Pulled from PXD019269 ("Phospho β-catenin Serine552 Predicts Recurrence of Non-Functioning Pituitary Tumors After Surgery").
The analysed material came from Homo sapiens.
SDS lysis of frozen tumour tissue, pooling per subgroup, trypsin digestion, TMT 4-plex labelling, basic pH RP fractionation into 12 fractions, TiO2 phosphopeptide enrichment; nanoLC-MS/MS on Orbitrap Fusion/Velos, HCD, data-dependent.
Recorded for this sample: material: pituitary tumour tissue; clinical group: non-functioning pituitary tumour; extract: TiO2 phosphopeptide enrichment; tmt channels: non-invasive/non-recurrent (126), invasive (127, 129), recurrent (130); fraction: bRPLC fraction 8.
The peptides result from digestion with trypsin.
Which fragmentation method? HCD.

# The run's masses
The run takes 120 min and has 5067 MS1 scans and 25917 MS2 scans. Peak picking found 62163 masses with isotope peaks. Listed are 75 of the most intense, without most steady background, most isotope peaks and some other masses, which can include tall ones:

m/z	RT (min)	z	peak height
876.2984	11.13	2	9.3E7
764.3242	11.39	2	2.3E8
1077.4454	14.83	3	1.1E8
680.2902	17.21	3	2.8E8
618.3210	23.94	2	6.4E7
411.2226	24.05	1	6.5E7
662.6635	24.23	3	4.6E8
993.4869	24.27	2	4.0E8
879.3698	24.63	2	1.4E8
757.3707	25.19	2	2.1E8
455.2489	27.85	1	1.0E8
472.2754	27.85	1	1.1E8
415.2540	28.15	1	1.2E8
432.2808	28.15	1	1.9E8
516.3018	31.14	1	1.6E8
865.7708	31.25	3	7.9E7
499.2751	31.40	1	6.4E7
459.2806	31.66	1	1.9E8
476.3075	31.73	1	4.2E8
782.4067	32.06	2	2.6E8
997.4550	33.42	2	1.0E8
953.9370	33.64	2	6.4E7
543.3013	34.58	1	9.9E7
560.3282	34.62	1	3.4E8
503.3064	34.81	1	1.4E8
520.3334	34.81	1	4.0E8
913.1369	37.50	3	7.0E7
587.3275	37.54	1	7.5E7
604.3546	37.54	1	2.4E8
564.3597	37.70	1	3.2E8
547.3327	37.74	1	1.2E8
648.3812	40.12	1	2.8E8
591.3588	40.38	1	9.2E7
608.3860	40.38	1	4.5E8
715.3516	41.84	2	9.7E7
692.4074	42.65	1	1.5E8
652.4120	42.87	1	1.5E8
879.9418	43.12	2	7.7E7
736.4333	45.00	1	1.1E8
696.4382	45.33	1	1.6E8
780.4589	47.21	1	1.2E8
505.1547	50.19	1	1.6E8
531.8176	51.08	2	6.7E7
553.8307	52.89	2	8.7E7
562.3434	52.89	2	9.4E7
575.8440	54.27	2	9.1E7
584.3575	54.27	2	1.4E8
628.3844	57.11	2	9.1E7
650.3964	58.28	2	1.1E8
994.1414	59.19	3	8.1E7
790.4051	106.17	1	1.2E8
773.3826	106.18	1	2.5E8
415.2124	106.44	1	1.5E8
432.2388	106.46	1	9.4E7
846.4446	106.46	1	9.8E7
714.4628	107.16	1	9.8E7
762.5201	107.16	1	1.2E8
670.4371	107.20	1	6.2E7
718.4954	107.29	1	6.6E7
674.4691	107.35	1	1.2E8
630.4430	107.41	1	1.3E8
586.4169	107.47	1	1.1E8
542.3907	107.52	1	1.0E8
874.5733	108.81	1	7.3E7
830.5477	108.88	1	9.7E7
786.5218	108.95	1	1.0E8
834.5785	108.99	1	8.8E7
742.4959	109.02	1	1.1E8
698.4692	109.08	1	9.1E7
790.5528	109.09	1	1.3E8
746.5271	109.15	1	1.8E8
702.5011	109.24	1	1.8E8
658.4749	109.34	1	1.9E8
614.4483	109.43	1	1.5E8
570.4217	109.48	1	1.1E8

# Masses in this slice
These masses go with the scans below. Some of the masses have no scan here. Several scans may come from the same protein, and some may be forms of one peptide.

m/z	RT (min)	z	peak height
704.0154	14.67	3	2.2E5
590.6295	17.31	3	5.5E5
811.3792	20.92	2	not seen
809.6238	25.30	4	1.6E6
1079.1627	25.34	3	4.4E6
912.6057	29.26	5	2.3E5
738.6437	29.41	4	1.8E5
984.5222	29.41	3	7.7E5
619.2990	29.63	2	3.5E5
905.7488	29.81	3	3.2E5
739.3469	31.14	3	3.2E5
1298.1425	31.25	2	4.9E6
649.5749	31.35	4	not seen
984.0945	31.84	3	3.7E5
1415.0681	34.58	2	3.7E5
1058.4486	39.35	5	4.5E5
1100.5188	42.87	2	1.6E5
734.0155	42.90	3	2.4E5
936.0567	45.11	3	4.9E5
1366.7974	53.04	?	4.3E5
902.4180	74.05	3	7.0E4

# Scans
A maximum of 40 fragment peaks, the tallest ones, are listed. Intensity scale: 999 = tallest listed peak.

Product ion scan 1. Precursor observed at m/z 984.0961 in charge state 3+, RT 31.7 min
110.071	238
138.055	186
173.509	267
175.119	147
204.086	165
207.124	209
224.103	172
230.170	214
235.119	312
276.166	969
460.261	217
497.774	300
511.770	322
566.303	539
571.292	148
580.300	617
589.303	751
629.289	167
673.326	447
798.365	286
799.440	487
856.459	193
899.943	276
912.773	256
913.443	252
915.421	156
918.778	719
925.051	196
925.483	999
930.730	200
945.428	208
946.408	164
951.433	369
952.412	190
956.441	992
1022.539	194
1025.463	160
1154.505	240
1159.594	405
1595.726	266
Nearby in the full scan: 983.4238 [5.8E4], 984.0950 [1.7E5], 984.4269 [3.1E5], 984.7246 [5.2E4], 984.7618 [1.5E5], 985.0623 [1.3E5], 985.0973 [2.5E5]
Assigned peaks: 175.119 is y1 | 276.166 is y2 | 673.326 is y6 | 956.441 is y9 | 460.261 is b2 | 589.303 is b3 | 799.440 is b5 | 856.459 is b6 | 629.289 is b9++ | 1025.463 is y10-H3PO4 | 1154.505 is y11-H3PO4 | 1595.726 is y16-H3PO4 | 798.365 is y16-H3PO4++ | 915.421 is y18-H3PO4++ | 571.292 is b3-H2O | 925.483 is b7-H3PO4 | 1022.539 is b8-H3PO4 | 1159.594 is b9-H3PO4 | 580.300 is b9-H3PO4++ | 951.433 is prec-H3PO4+++ | 207.124 is int. PH-CO | 235.119 is int. PH | 110.071 is imm H | 230.170 is whole tag
Candidate sequences:
* (tmt)-TEEPLGS(ph)PHPSGTVES(ph)PGEGPQDTR [99%]
Source protein: Zinc finger protein 446 (ZNF446, Q9NWS9)

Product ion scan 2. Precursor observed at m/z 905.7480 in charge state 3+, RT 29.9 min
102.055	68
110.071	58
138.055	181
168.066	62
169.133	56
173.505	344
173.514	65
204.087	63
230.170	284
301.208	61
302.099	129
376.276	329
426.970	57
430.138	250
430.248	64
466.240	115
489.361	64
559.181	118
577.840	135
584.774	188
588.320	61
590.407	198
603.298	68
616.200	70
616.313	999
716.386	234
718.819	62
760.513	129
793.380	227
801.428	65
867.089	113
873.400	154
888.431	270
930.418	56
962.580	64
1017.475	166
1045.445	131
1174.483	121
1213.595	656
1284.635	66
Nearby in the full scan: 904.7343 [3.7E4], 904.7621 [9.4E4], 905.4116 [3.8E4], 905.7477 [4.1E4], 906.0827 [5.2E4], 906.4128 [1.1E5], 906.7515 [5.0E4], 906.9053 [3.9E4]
Assigned peaks: 466.240 is y3 | 603.298 is y4 | 716.386 is y5 | 888.431 is y7 | 1017.475 is y8 | 1213.595 is y10 | 1284.635 is y11 | 301.208 is b1 | 430.248 is b2 | 616.313 is b4 | 873.400 is b6 | 930.418 is b7 | 1045.445 is b8 | 1174.483 is b9 | 588.320 is a4 | 302.099 is int. GDE | 430.138 is int. PC(cam)GD | 559.181 is int. PC(cam)GDE | 616.200 is int. PC(cam)GDEG | 102.055 is imm E | 110.071 is imm H | 230.170 is whole tag
Candidate sequences:
* (tmt)-AEGEPC(cam)GDEGAEAPVEGDIHYQR [90%]
Source protein: Vesicular inhibitory amino acid transporter (SLC32A1, Q9H598)

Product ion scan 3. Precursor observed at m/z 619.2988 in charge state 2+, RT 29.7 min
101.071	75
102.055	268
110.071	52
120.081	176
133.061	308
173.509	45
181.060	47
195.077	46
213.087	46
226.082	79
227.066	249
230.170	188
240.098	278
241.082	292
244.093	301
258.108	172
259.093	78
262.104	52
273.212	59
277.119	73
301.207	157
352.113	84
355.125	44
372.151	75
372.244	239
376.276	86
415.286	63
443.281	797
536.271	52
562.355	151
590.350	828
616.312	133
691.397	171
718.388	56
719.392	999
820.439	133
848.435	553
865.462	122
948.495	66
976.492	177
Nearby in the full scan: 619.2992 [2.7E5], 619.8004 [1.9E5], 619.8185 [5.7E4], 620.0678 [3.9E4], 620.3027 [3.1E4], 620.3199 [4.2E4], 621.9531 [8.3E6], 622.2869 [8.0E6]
Assigned peaks: 133.061 is y1 | 262.104 is y2 | 301.207 is b1 | 372.244 is b2 | 443.281 is b3 | 590.350 is b4 | 719.392 is b5 | 848.435 is b6 | 976.492 is b7 | 244.093 is y2-H2O | 372.151 is y3-H2O | 273.212 is a1 | 415.286 is a3 | 562.355 is a4 | 691.397 is a5 | 820.439 is a6 | 948.495 is a7 | 240.098 is int. EQ-H2O | 241.082 is int. EE-H2O | 258.108 is int. EQ | 259.093 is int. EE | 277.119 is int. FE | 101.071 is imm Q | 102.055 is imm E | 120.081 is imm F | 230.170 is whole tag
Candidate sequences:
* (tmt)-AAAFEEQEN [99%]
Source protein: Talin-1 (TLN1, Q9Y490)

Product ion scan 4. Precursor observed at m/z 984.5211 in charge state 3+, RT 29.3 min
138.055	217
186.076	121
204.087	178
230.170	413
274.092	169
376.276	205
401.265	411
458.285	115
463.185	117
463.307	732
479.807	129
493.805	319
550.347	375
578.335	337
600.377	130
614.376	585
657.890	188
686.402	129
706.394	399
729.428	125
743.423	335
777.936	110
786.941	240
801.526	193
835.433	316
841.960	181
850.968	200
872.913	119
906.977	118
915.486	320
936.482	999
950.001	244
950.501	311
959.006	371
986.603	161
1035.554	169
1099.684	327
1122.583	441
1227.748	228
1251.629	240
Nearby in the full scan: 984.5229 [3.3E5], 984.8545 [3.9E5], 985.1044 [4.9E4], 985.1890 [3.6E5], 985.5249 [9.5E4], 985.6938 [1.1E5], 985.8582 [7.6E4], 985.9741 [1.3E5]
Assigned peaks: 376.276 is y1 | 463.307 is y2 | 578.335 is y3 | 706.394 is y4 | 835.433 is y5 | 936.482 is y6 | 1035.554 is y7 | 1122.583 is y8 | 1251.629 is y9 | 801.526 is b3 | 401.265 is b3++ | 458.285 is b4++ | 986.603 is b5 | 493.805 is b5++ | 1099.684 is b6 | 550.347 is b6++ | 1227.748 is b7 | 614.376 is b7++ | 657.890 is b8++ | 686.402 is b9++ | 743.423 is b10++ | 786.941 is b11++ | 850.968 is b12++ | 915.486 is b13++ | 959.006 is b14++ | 777.936 is b11-H2O++ | 841.960 is b12-H2O++ | 906.977 is b13-NH3++ | 950.001 is b14-H2O++ | 950.501 is b14-NH3++ | 230.170 is whole tag
Candidate sequences:
* (tmt)-K(tmt)VDNALQSGNSQESVTEQDSK(tmt) [99%]
Source protein: Immunoglobulin kappa constant (IGKC, P01834) (or a close relative)

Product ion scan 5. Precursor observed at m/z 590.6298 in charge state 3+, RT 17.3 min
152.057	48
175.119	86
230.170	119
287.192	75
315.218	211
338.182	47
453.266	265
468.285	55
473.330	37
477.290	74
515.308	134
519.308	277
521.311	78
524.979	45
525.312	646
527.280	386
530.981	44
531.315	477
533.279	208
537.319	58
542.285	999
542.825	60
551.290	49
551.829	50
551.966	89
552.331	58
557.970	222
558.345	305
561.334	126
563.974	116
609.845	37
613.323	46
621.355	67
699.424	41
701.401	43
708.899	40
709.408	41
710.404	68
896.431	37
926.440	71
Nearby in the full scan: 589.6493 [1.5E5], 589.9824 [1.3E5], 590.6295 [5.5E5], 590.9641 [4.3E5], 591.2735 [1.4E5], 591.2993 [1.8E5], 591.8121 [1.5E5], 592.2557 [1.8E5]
Assigned peaks: 175.119 is y1 | 315.218 is y3++ | 287.192 is b1 | 477.290 is y7-H3PO4++ | 561.334 is y9-H3PO4++ | 453.266 is b3-H3PO4 | 621.355 is b5-H3PO4 | 557.970 is prec-H3PO4+++ | 230.170 is whole tag
Candidate sequences:
* (tmt)-GPS(ph)PAPASS(ph)PK(tmt)R [65%]
* (tmt)-GPS(ph)PAPAS(ph)SPK(tmt)R [25%]
Positional isomers that this scan does not fully resolve.
Source protein: Splicing factor, arginine/serine-rich 19 (SCAF1, Q9H7N4)

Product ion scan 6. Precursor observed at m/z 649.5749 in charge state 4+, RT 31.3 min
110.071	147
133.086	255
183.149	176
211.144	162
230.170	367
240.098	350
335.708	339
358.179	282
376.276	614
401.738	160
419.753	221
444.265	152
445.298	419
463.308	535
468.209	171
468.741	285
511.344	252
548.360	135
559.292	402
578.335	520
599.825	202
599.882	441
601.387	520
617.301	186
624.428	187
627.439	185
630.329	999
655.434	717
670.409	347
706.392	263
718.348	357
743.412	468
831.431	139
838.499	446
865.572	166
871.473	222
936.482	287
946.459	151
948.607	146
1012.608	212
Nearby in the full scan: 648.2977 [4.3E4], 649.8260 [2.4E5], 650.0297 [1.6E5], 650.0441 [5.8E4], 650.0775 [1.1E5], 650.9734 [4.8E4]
Relative to scan 4, this peptide measures about 356.27 Da lighter. Shared peaks include scan 4's y1, y2, y3, y4 and y6. Shifted by that mass: that scan's b5 to 630.329 (b4 here), b6 to 743.412 (b5 here), b7 to 871.473 (b6 here).
Assigned peaks: 376.276 is y1 | 463.308 is y2 | 578.335 is y3 | 706.392 is y4 | 936.482 is y6 | 468.741 is y6++ | 444.265 is b2 | 559.292 is b3 | 630.329 is b4 | 743.412 is b5 | 871.473 is b6 | 445.298 is y2-H2O | 230.170 is whole tag
Candidate sequences:
* (tmt)-VDN(deam)ALQSGNSQESVTEQDSK(tmt) [99%]
Source protein: Immunoglobulin kappa constant (IGKC, P01834) (or a close relative)

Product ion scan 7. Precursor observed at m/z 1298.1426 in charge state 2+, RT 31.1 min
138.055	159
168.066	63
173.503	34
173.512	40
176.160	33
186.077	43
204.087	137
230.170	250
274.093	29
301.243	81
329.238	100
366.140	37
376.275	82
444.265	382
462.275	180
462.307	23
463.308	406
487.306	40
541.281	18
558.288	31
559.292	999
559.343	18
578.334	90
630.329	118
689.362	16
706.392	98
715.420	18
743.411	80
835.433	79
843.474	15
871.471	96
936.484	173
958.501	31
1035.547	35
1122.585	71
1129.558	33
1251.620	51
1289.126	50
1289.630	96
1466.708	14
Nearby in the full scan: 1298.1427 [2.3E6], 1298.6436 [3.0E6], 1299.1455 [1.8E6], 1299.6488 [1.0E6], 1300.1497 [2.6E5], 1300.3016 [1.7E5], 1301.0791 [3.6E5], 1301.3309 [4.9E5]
Same neutral mass as scan 6, in a different charge state and at about the same time. Recurring here: that scan's b4, b5, b6, y1, y2, y3, y4 and y6.
Assigned peaks: 376.275 is y1 | 463.308 is y2 | 578.334 is y3 | 706.392 is y4 | 835.433 is y5 | 936.484 is y6 | 1035.547 is y7 | 1122.585 is y8 | 1251.620 is y9 | 1466.708 is y11 | 329.238 is b1 | 444.265 is b2 | 559.292 is b3 | 630.329 is b4 | 743.411 is b5 | 871.471 is b6 | 958.501 is b7 | 1129.558 is b9 | 689.362 is y4-NH3 | 541.281 is b3-H2O | 301.243 is a1 | 715.420 is a5 | 843.474 is a6 | 1289.126 is prec-H2O++ | 1289.630 is prec-NH3++ | 230.170 is whole tag
Candidate sequences:
* (tmt)-VDN(deam)ALQSGNSQESVTEQDSK(tmt) [99%]
Source protein: Immunoglobulin kappa constant (IGKC, P01834) (or a close relative)

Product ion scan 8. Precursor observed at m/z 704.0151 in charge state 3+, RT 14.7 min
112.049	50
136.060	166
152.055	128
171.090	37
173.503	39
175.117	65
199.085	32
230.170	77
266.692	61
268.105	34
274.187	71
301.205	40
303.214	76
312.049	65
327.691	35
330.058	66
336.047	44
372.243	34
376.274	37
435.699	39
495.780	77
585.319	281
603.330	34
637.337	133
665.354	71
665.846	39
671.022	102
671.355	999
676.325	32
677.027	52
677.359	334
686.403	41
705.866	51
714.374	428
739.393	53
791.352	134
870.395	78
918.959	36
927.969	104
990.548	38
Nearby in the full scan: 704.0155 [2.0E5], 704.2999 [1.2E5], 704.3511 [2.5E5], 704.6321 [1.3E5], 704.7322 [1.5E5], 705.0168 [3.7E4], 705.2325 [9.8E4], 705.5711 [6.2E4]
Assigned peaks: 175.117 is y1 | 266.692 is y2++ | 990.548 is y8 | 495.780 is y8++ | 637.337 is y11++ | 665.846 is y12++ | 714.374 is y13++ | 301.205 is b1 | 372.243 is b2 | 705.866 is y13-NH3++ | 585.319 is b5-H3PO4 | 739.393 is b7-H3PO4 | 671.355 is prec-H3PO4+++ | 230.170 is whole tag
Candidate sequences:
* (tmt)-AASGS(ph)PGPGEGSAGGEK(tmt)R [80%]
* (tmt)-AAS(ph)GSPGPGEGSAGGEK(tmt)R [10%]
Positional isomers that this scan does not fully resolve.
Source protein: Transcription intermediary factor 1-beta (TRIM28, Q13263)

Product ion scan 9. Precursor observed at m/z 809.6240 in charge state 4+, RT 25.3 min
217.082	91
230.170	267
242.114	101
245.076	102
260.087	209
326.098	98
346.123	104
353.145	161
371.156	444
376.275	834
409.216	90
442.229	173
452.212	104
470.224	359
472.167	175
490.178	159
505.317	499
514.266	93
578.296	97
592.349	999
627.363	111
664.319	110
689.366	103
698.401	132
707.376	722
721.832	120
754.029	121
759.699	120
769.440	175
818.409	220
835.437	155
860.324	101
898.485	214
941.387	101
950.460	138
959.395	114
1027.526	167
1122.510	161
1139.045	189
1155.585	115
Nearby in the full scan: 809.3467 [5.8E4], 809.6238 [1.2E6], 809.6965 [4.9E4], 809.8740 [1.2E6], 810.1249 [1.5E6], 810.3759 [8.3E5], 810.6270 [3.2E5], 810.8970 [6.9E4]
Assigned peaks: 376.275 is y1 | 505.317 is y2 | 592.349 is y3 | 707.376 is y4 | 835.437 is y5 | 950.460 is y6 | 1122.510 is y8 | 1139.045 is y17++ | 759.699 is y17+++ | 260.087 is b3 | 490.178 is b5 | 860.324 is b9 | 959.395 is b10 | 689.366 is y4-H2O | 818.409 is y5-NH3 | 409.216 is y5-H2O++ | 472.167 is b5-H2O | 941.387 is b10-H2O | 217.082 is int. SE | 242.114 is int. PGS | 245.076 is int. DE | 346.123 is int. DET | 371.156 is int. PGSE | 470.224 is int. PGSEV | 627.363 is int. PGDK(tmt) | 698.401 is int. PGDK(tmt)A | 769.440 is int. PGDK(tmt)AA | 230.170 is whole tag
Candidate sequences:
* SGDETPGSEVPGDK(tmt)AAEEQGDDQDSEK(tmt) [90%]
Source protein: Heterogeneous nuclear ribonucleoprotein U-like protein 2 (HNRNPUL2, Q1KMD3)

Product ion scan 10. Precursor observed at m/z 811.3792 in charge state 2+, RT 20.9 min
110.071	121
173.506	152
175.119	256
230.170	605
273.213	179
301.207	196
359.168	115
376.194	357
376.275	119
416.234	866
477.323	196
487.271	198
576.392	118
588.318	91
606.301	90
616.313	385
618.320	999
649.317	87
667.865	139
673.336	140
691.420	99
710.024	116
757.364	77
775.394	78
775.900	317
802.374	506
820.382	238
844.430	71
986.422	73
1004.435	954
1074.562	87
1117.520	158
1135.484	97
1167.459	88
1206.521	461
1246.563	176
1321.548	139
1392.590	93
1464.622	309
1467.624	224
Assigned peaks: 175.119 is y1 | 376.194 is y3 | 618.320 is y5 | 820.382 is y7 | 1135.484 is y10 | 1206.521 is y11 | 1321.548 is y12 | 301.207 is b1 | 416.234 is b2 | 487.271 is b3 | 616.313 is b4 | 673.336 is b5 | 802.374 is b6 | 1004.435 is b8 | 1117.520 is b9 | 1246.563 is b10 | 359.168 is y3-NH3 | 986.422 is b8-H2O | 273.213 is a1 | 588.318 is a4 | 230.170 is whole tag
Candidate sequences:
* (tmt)-ADAEGESDLENSR [99%]
Source protein: Talin-1 (TLN1, Q9Y490)

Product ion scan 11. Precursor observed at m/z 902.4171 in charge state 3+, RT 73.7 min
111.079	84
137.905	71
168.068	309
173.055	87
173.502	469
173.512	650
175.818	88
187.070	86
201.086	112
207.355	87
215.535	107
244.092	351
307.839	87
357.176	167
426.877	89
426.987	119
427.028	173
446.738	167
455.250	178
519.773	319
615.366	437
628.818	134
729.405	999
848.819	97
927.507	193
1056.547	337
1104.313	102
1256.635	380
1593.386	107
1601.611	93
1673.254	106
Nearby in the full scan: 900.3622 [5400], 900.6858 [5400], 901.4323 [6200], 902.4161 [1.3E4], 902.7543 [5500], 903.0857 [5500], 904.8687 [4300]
Assigned peaks: 615.366 is b4 | 729.405 is b5 | 927.507 is b7 | 1056.547 is b8 | 1256.635 is b10 | 173.055 is y2-NH3 | 244.092 is int. ADG | 357.176 is int. LQD
Candidate sequences:
* (tmt)-SLGQNPTEAELQDM(ox)INEVDADGN [60%]
* another sequence or form [40%]
Source protein: Calmodulin-1 (CALM1, P0DP23), if the peptide is right

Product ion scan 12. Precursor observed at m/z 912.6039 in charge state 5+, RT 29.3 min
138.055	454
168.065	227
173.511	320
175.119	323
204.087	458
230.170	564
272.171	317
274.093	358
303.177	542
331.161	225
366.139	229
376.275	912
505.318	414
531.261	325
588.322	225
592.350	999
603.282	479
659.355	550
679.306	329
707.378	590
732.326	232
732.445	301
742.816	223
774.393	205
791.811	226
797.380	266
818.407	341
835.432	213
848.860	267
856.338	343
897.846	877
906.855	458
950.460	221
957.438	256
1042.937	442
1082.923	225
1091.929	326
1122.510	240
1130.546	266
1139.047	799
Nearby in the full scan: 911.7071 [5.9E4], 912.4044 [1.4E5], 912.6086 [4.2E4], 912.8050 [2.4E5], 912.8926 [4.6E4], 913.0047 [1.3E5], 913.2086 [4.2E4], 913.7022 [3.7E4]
Assigned peaks: 376.275 is y1 | 505.318 is y2 | 592.350 is y3 | 707.378 is y4 | 835.432 is y5 | 950.460 is y6 | 1122.510 is y8 | 1139.047 is y17++ | 603.282 is b3 | 732.326 is b4 | 791.811 is b11++ | 856.338 is b12++ | 906.855 is b13++ | 1091.929 is b17++ | 818.407 is y5-NH3 | 742.816 is b11-H3PO4++ | 897.846 is b13-H2O++ | 1042.937 is b17-H3PO4++ | 1082.923 is b17-H2O++ | 230.170 is whole tag
Candidate sequences:
* (tmt)-EEDEPEERS(ph)GDETPGSEVPGDK(tmt)AAEEQGDDQDSEK(tmt) isolated at M+1 [85%]
* another sequence or form [15%]
Source protein: Heterogeneous nuclear ribonucleoprotein U-like protein 2 (HNRNPUL2, Q1KMD3)

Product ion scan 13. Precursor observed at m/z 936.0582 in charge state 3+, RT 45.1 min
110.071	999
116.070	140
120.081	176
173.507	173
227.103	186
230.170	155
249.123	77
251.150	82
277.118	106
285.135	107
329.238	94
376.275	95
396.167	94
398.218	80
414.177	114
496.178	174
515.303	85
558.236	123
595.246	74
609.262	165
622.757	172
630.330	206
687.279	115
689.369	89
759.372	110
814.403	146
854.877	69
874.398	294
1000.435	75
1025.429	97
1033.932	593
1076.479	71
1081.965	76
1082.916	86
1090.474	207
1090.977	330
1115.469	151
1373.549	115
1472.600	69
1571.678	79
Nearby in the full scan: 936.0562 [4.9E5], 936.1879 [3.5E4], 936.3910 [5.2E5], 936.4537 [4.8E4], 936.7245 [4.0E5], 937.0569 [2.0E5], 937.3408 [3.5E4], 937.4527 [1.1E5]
Assigned peaks: 116.070 is y1 | 1000.435 is y8 | 854.877 is y14++ | 329.238 is b1 | 515.303 is b3 | 630.330 is b4 | 759.372 is b5 | 874.398 is b6 | 1082.916 is b17++ | 227.103 is y2-H2O | 1115.469 is b9-H3PO4 | 1373.549 is b11-H3PO4 | 1571.678 is b13-H3PO4 | 1033.932 is b17-H3PO4++ | 1090.474 is b18-H3PO4++ | 249.123 is int. FE-CO | 251.150 is int. IH | 277.118 is int. FE | 285.135 is int. HF | 396.167 is int. HFE-H2O | 398.218 is int. IHF | 414.177 is int. HFE | 496.178 is int. HNED | 110.071 is imm H | 120.081 is imm F | 230.170 is whole tag | 1090.977 is b18-H3PO4++ iso1
Candidate sequences:
* (tmt)-VGEDEDGS(ph)DEEVVHNEDIHFEP [99%]
Source protein: E3 SUMO-protein ligase RanBP2 (RANBP2, P49792)

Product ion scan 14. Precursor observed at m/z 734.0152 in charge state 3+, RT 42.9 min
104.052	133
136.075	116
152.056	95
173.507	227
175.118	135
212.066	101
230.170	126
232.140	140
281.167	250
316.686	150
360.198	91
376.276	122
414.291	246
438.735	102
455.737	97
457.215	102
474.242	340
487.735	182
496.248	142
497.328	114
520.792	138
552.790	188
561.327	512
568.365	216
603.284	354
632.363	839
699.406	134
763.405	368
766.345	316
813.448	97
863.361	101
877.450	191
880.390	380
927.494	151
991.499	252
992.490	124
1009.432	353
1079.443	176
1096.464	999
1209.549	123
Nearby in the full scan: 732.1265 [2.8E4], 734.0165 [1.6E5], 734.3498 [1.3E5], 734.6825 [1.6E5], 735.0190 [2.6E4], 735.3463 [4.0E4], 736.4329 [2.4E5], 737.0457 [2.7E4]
Assigned peaks: 175.118 is y1 | 232.140 is y2 | 360.198 is y3 | 474.242 is y4 | 603.284 is y5 | 766.345 is y6 | 880.390 is y7 | 1009.432 is y8 | 1096.464 is y9 | 1209.549 is y10 | 414.291 is b2 | 561.327 is b3 | 632.363 is b4 | 763.405 is b5 | 877.450 is b6 | 457.215 is y4-NH3 | 863.361 is y7-NH3 | 1079.443 is y9-NH3 | 497.328 is b3-CH4SO | 568.365 is b4-CH4SO | 699.406 is b5-CH4SO | 813.448 is b6-CH4SO | 927.494 is b7-CH4SO | 104.052 is imm M | 136.075 is imm Y | 230.170 is whole tag
Candidate sequences:
* (tmt)-ALM(ox)AMNNLSENYENQGR [99%]
Source protein: Armadillo repeat-containing X-linked protein 2 (ARMCX2, Q7L311)

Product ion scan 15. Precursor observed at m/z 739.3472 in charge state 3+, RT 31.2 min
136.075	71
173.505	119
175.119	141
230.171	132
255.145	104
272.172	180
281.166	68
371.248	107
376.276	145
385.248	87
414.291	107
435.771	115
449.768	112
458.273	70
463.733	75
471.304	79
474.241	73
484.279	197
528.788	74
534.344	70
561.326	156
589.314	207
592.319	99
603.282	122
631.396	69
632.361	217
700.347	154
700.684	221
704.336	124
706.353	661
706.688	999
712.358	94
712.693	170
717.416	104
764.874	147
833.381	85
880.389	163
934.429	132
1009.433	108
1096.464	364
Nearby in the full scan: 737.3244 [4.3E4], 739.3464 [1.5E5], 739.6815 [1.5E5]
Against scan 14, the neutral mass is about 16.00 Da heavier. The peaks in common include scan 14's b3, b4, y1, y4, y5, y7, y8 and y9.
Assigned peaks: 175.119 is y1 | 474.241 is y4 | 603.282 is y5 | 880.389 is y7 | 1009.433 is y8 | 1096.464 is y9 | 414.291 is b2 | 561.326 is b3 | 632.361 is b4 | 136.075 is imm Y | 230.171 is whole tag
Candidate sequences:
* (tmt)-ALM(ox)AM(ox)NNLSENYENQGR [99%]
Source protein: Armadillo repeat-containing X-linked protein 2 (ARMCX2, Q7L311)

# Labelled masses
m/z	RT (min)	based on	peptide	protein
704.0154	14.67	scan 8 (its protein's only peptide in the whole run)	(tmt)-AASGS(ph)PGPGEGSAGGEK(tmt)R (site uncertain)	TRIM28 (rests on one peptide)
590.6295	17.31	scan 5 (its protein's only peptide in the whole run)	(tmt)-GPS(ph)PAPASS(ph)PK(tmt)R (site uncertain)	SCAF1 (rests on one peptide)
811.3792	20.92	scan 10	(tmt)-ADAEGESDLENSR	TLN1
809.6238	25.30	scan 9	SGDETPGSEVPGDK(tmt)AAEEQGDDQDSEK(tmt)	HNRNPUL2
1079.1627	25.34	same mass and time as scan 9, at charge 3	SGDETPGSEVPGDK(tmt)AAEEQGDDQDSEK(tmt)	HNRNPUL2
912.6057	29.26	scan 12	(tmt)-EEDEPEERS(ph)GDETPGSEVPGDK(tmt)AAEEQGDDQDSEK(tmt) isolated at M+1	HNRNPUL2
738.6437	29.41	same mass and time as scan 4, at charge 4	(tmt)-K(tmt)VDNALQSGNSQESVTEQDSK(tmt)	IGKC (or a close relative)
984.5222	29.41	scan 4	(tmt)-K(tmt)VDNALQSGNSQESVTEQDSK(tmt)	IGKC (or a close relative)
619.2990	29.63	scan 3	(tmt)-AAAFEEQEN	TLN1
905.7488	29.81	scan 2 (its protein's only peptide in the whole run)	(tmt)-AEGEPC(cam)GDEGAEAPVEGDIHYQR	SLC32A1 (rests on one peptide)
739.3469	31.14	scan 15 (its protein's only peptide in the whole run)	(tmt)-ALM(ox)AM(ox)NNLSENYENQGR	ARMCX2 (rests on one peptide)
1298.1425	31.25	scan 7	(tmt)-VDN(deam)ALQSGNSQESVTEQDSK(tmt)	IGKC (or a close relative)
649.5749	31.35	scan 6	(tmt)-VDN(deam)ALQSGNSQESVTEQDSK(tmt)	IGKC (or a close relative)
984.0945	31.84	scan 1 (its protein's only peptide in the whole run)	(tmt)-TEEPLGS(ph)PHPSGTVES(ph)PGEGPQDTR	ZNF446 (rests on one peptide)
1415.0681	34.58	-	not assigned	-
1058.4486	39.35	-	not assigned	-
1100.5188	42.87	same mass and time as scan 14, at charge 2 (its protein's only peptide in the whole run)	(tmt)-ALM(ox)AMNNLSENYENQGR	ARMCX2 (rests on one peptide)
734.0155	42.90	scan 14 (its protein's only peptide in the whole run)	(tmt)-ALM(ox)AMNNLSENYENQGR	ARMCX2 (rests on one peptide)
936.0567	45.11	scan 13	(tmt)-VGEDEDGS(ph)DEEVVHNEDIHFEP	RANBP2
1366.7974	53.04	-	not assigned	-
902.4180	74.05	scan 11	(tmt)-SLGQNPTEAELQDM(ox)INEVDADGN (uncertain)	CALM1, if the peptide is right

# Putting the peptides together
- Scans 3 and 10: 2 peptides of Talin-1 (TLN1, Q9Y490). These scans cover residues 842-854 and 2477-2485 of its 2541 residues.
- Scans 4, 6 and 7: 2 peptides of Immunoglobulin kappa constant (IGKC, P01834). These scans cover residues 42-62 of its 107 residues. Each could also come from a close relative.
- Scans 9 and 12: 2 peptides of Heterogeneous nuclear ribonucleoprotein U-like protein 2 (HNRNPUL2, Q1KMD3). These scans cover residues 153-187 of its 747 residues.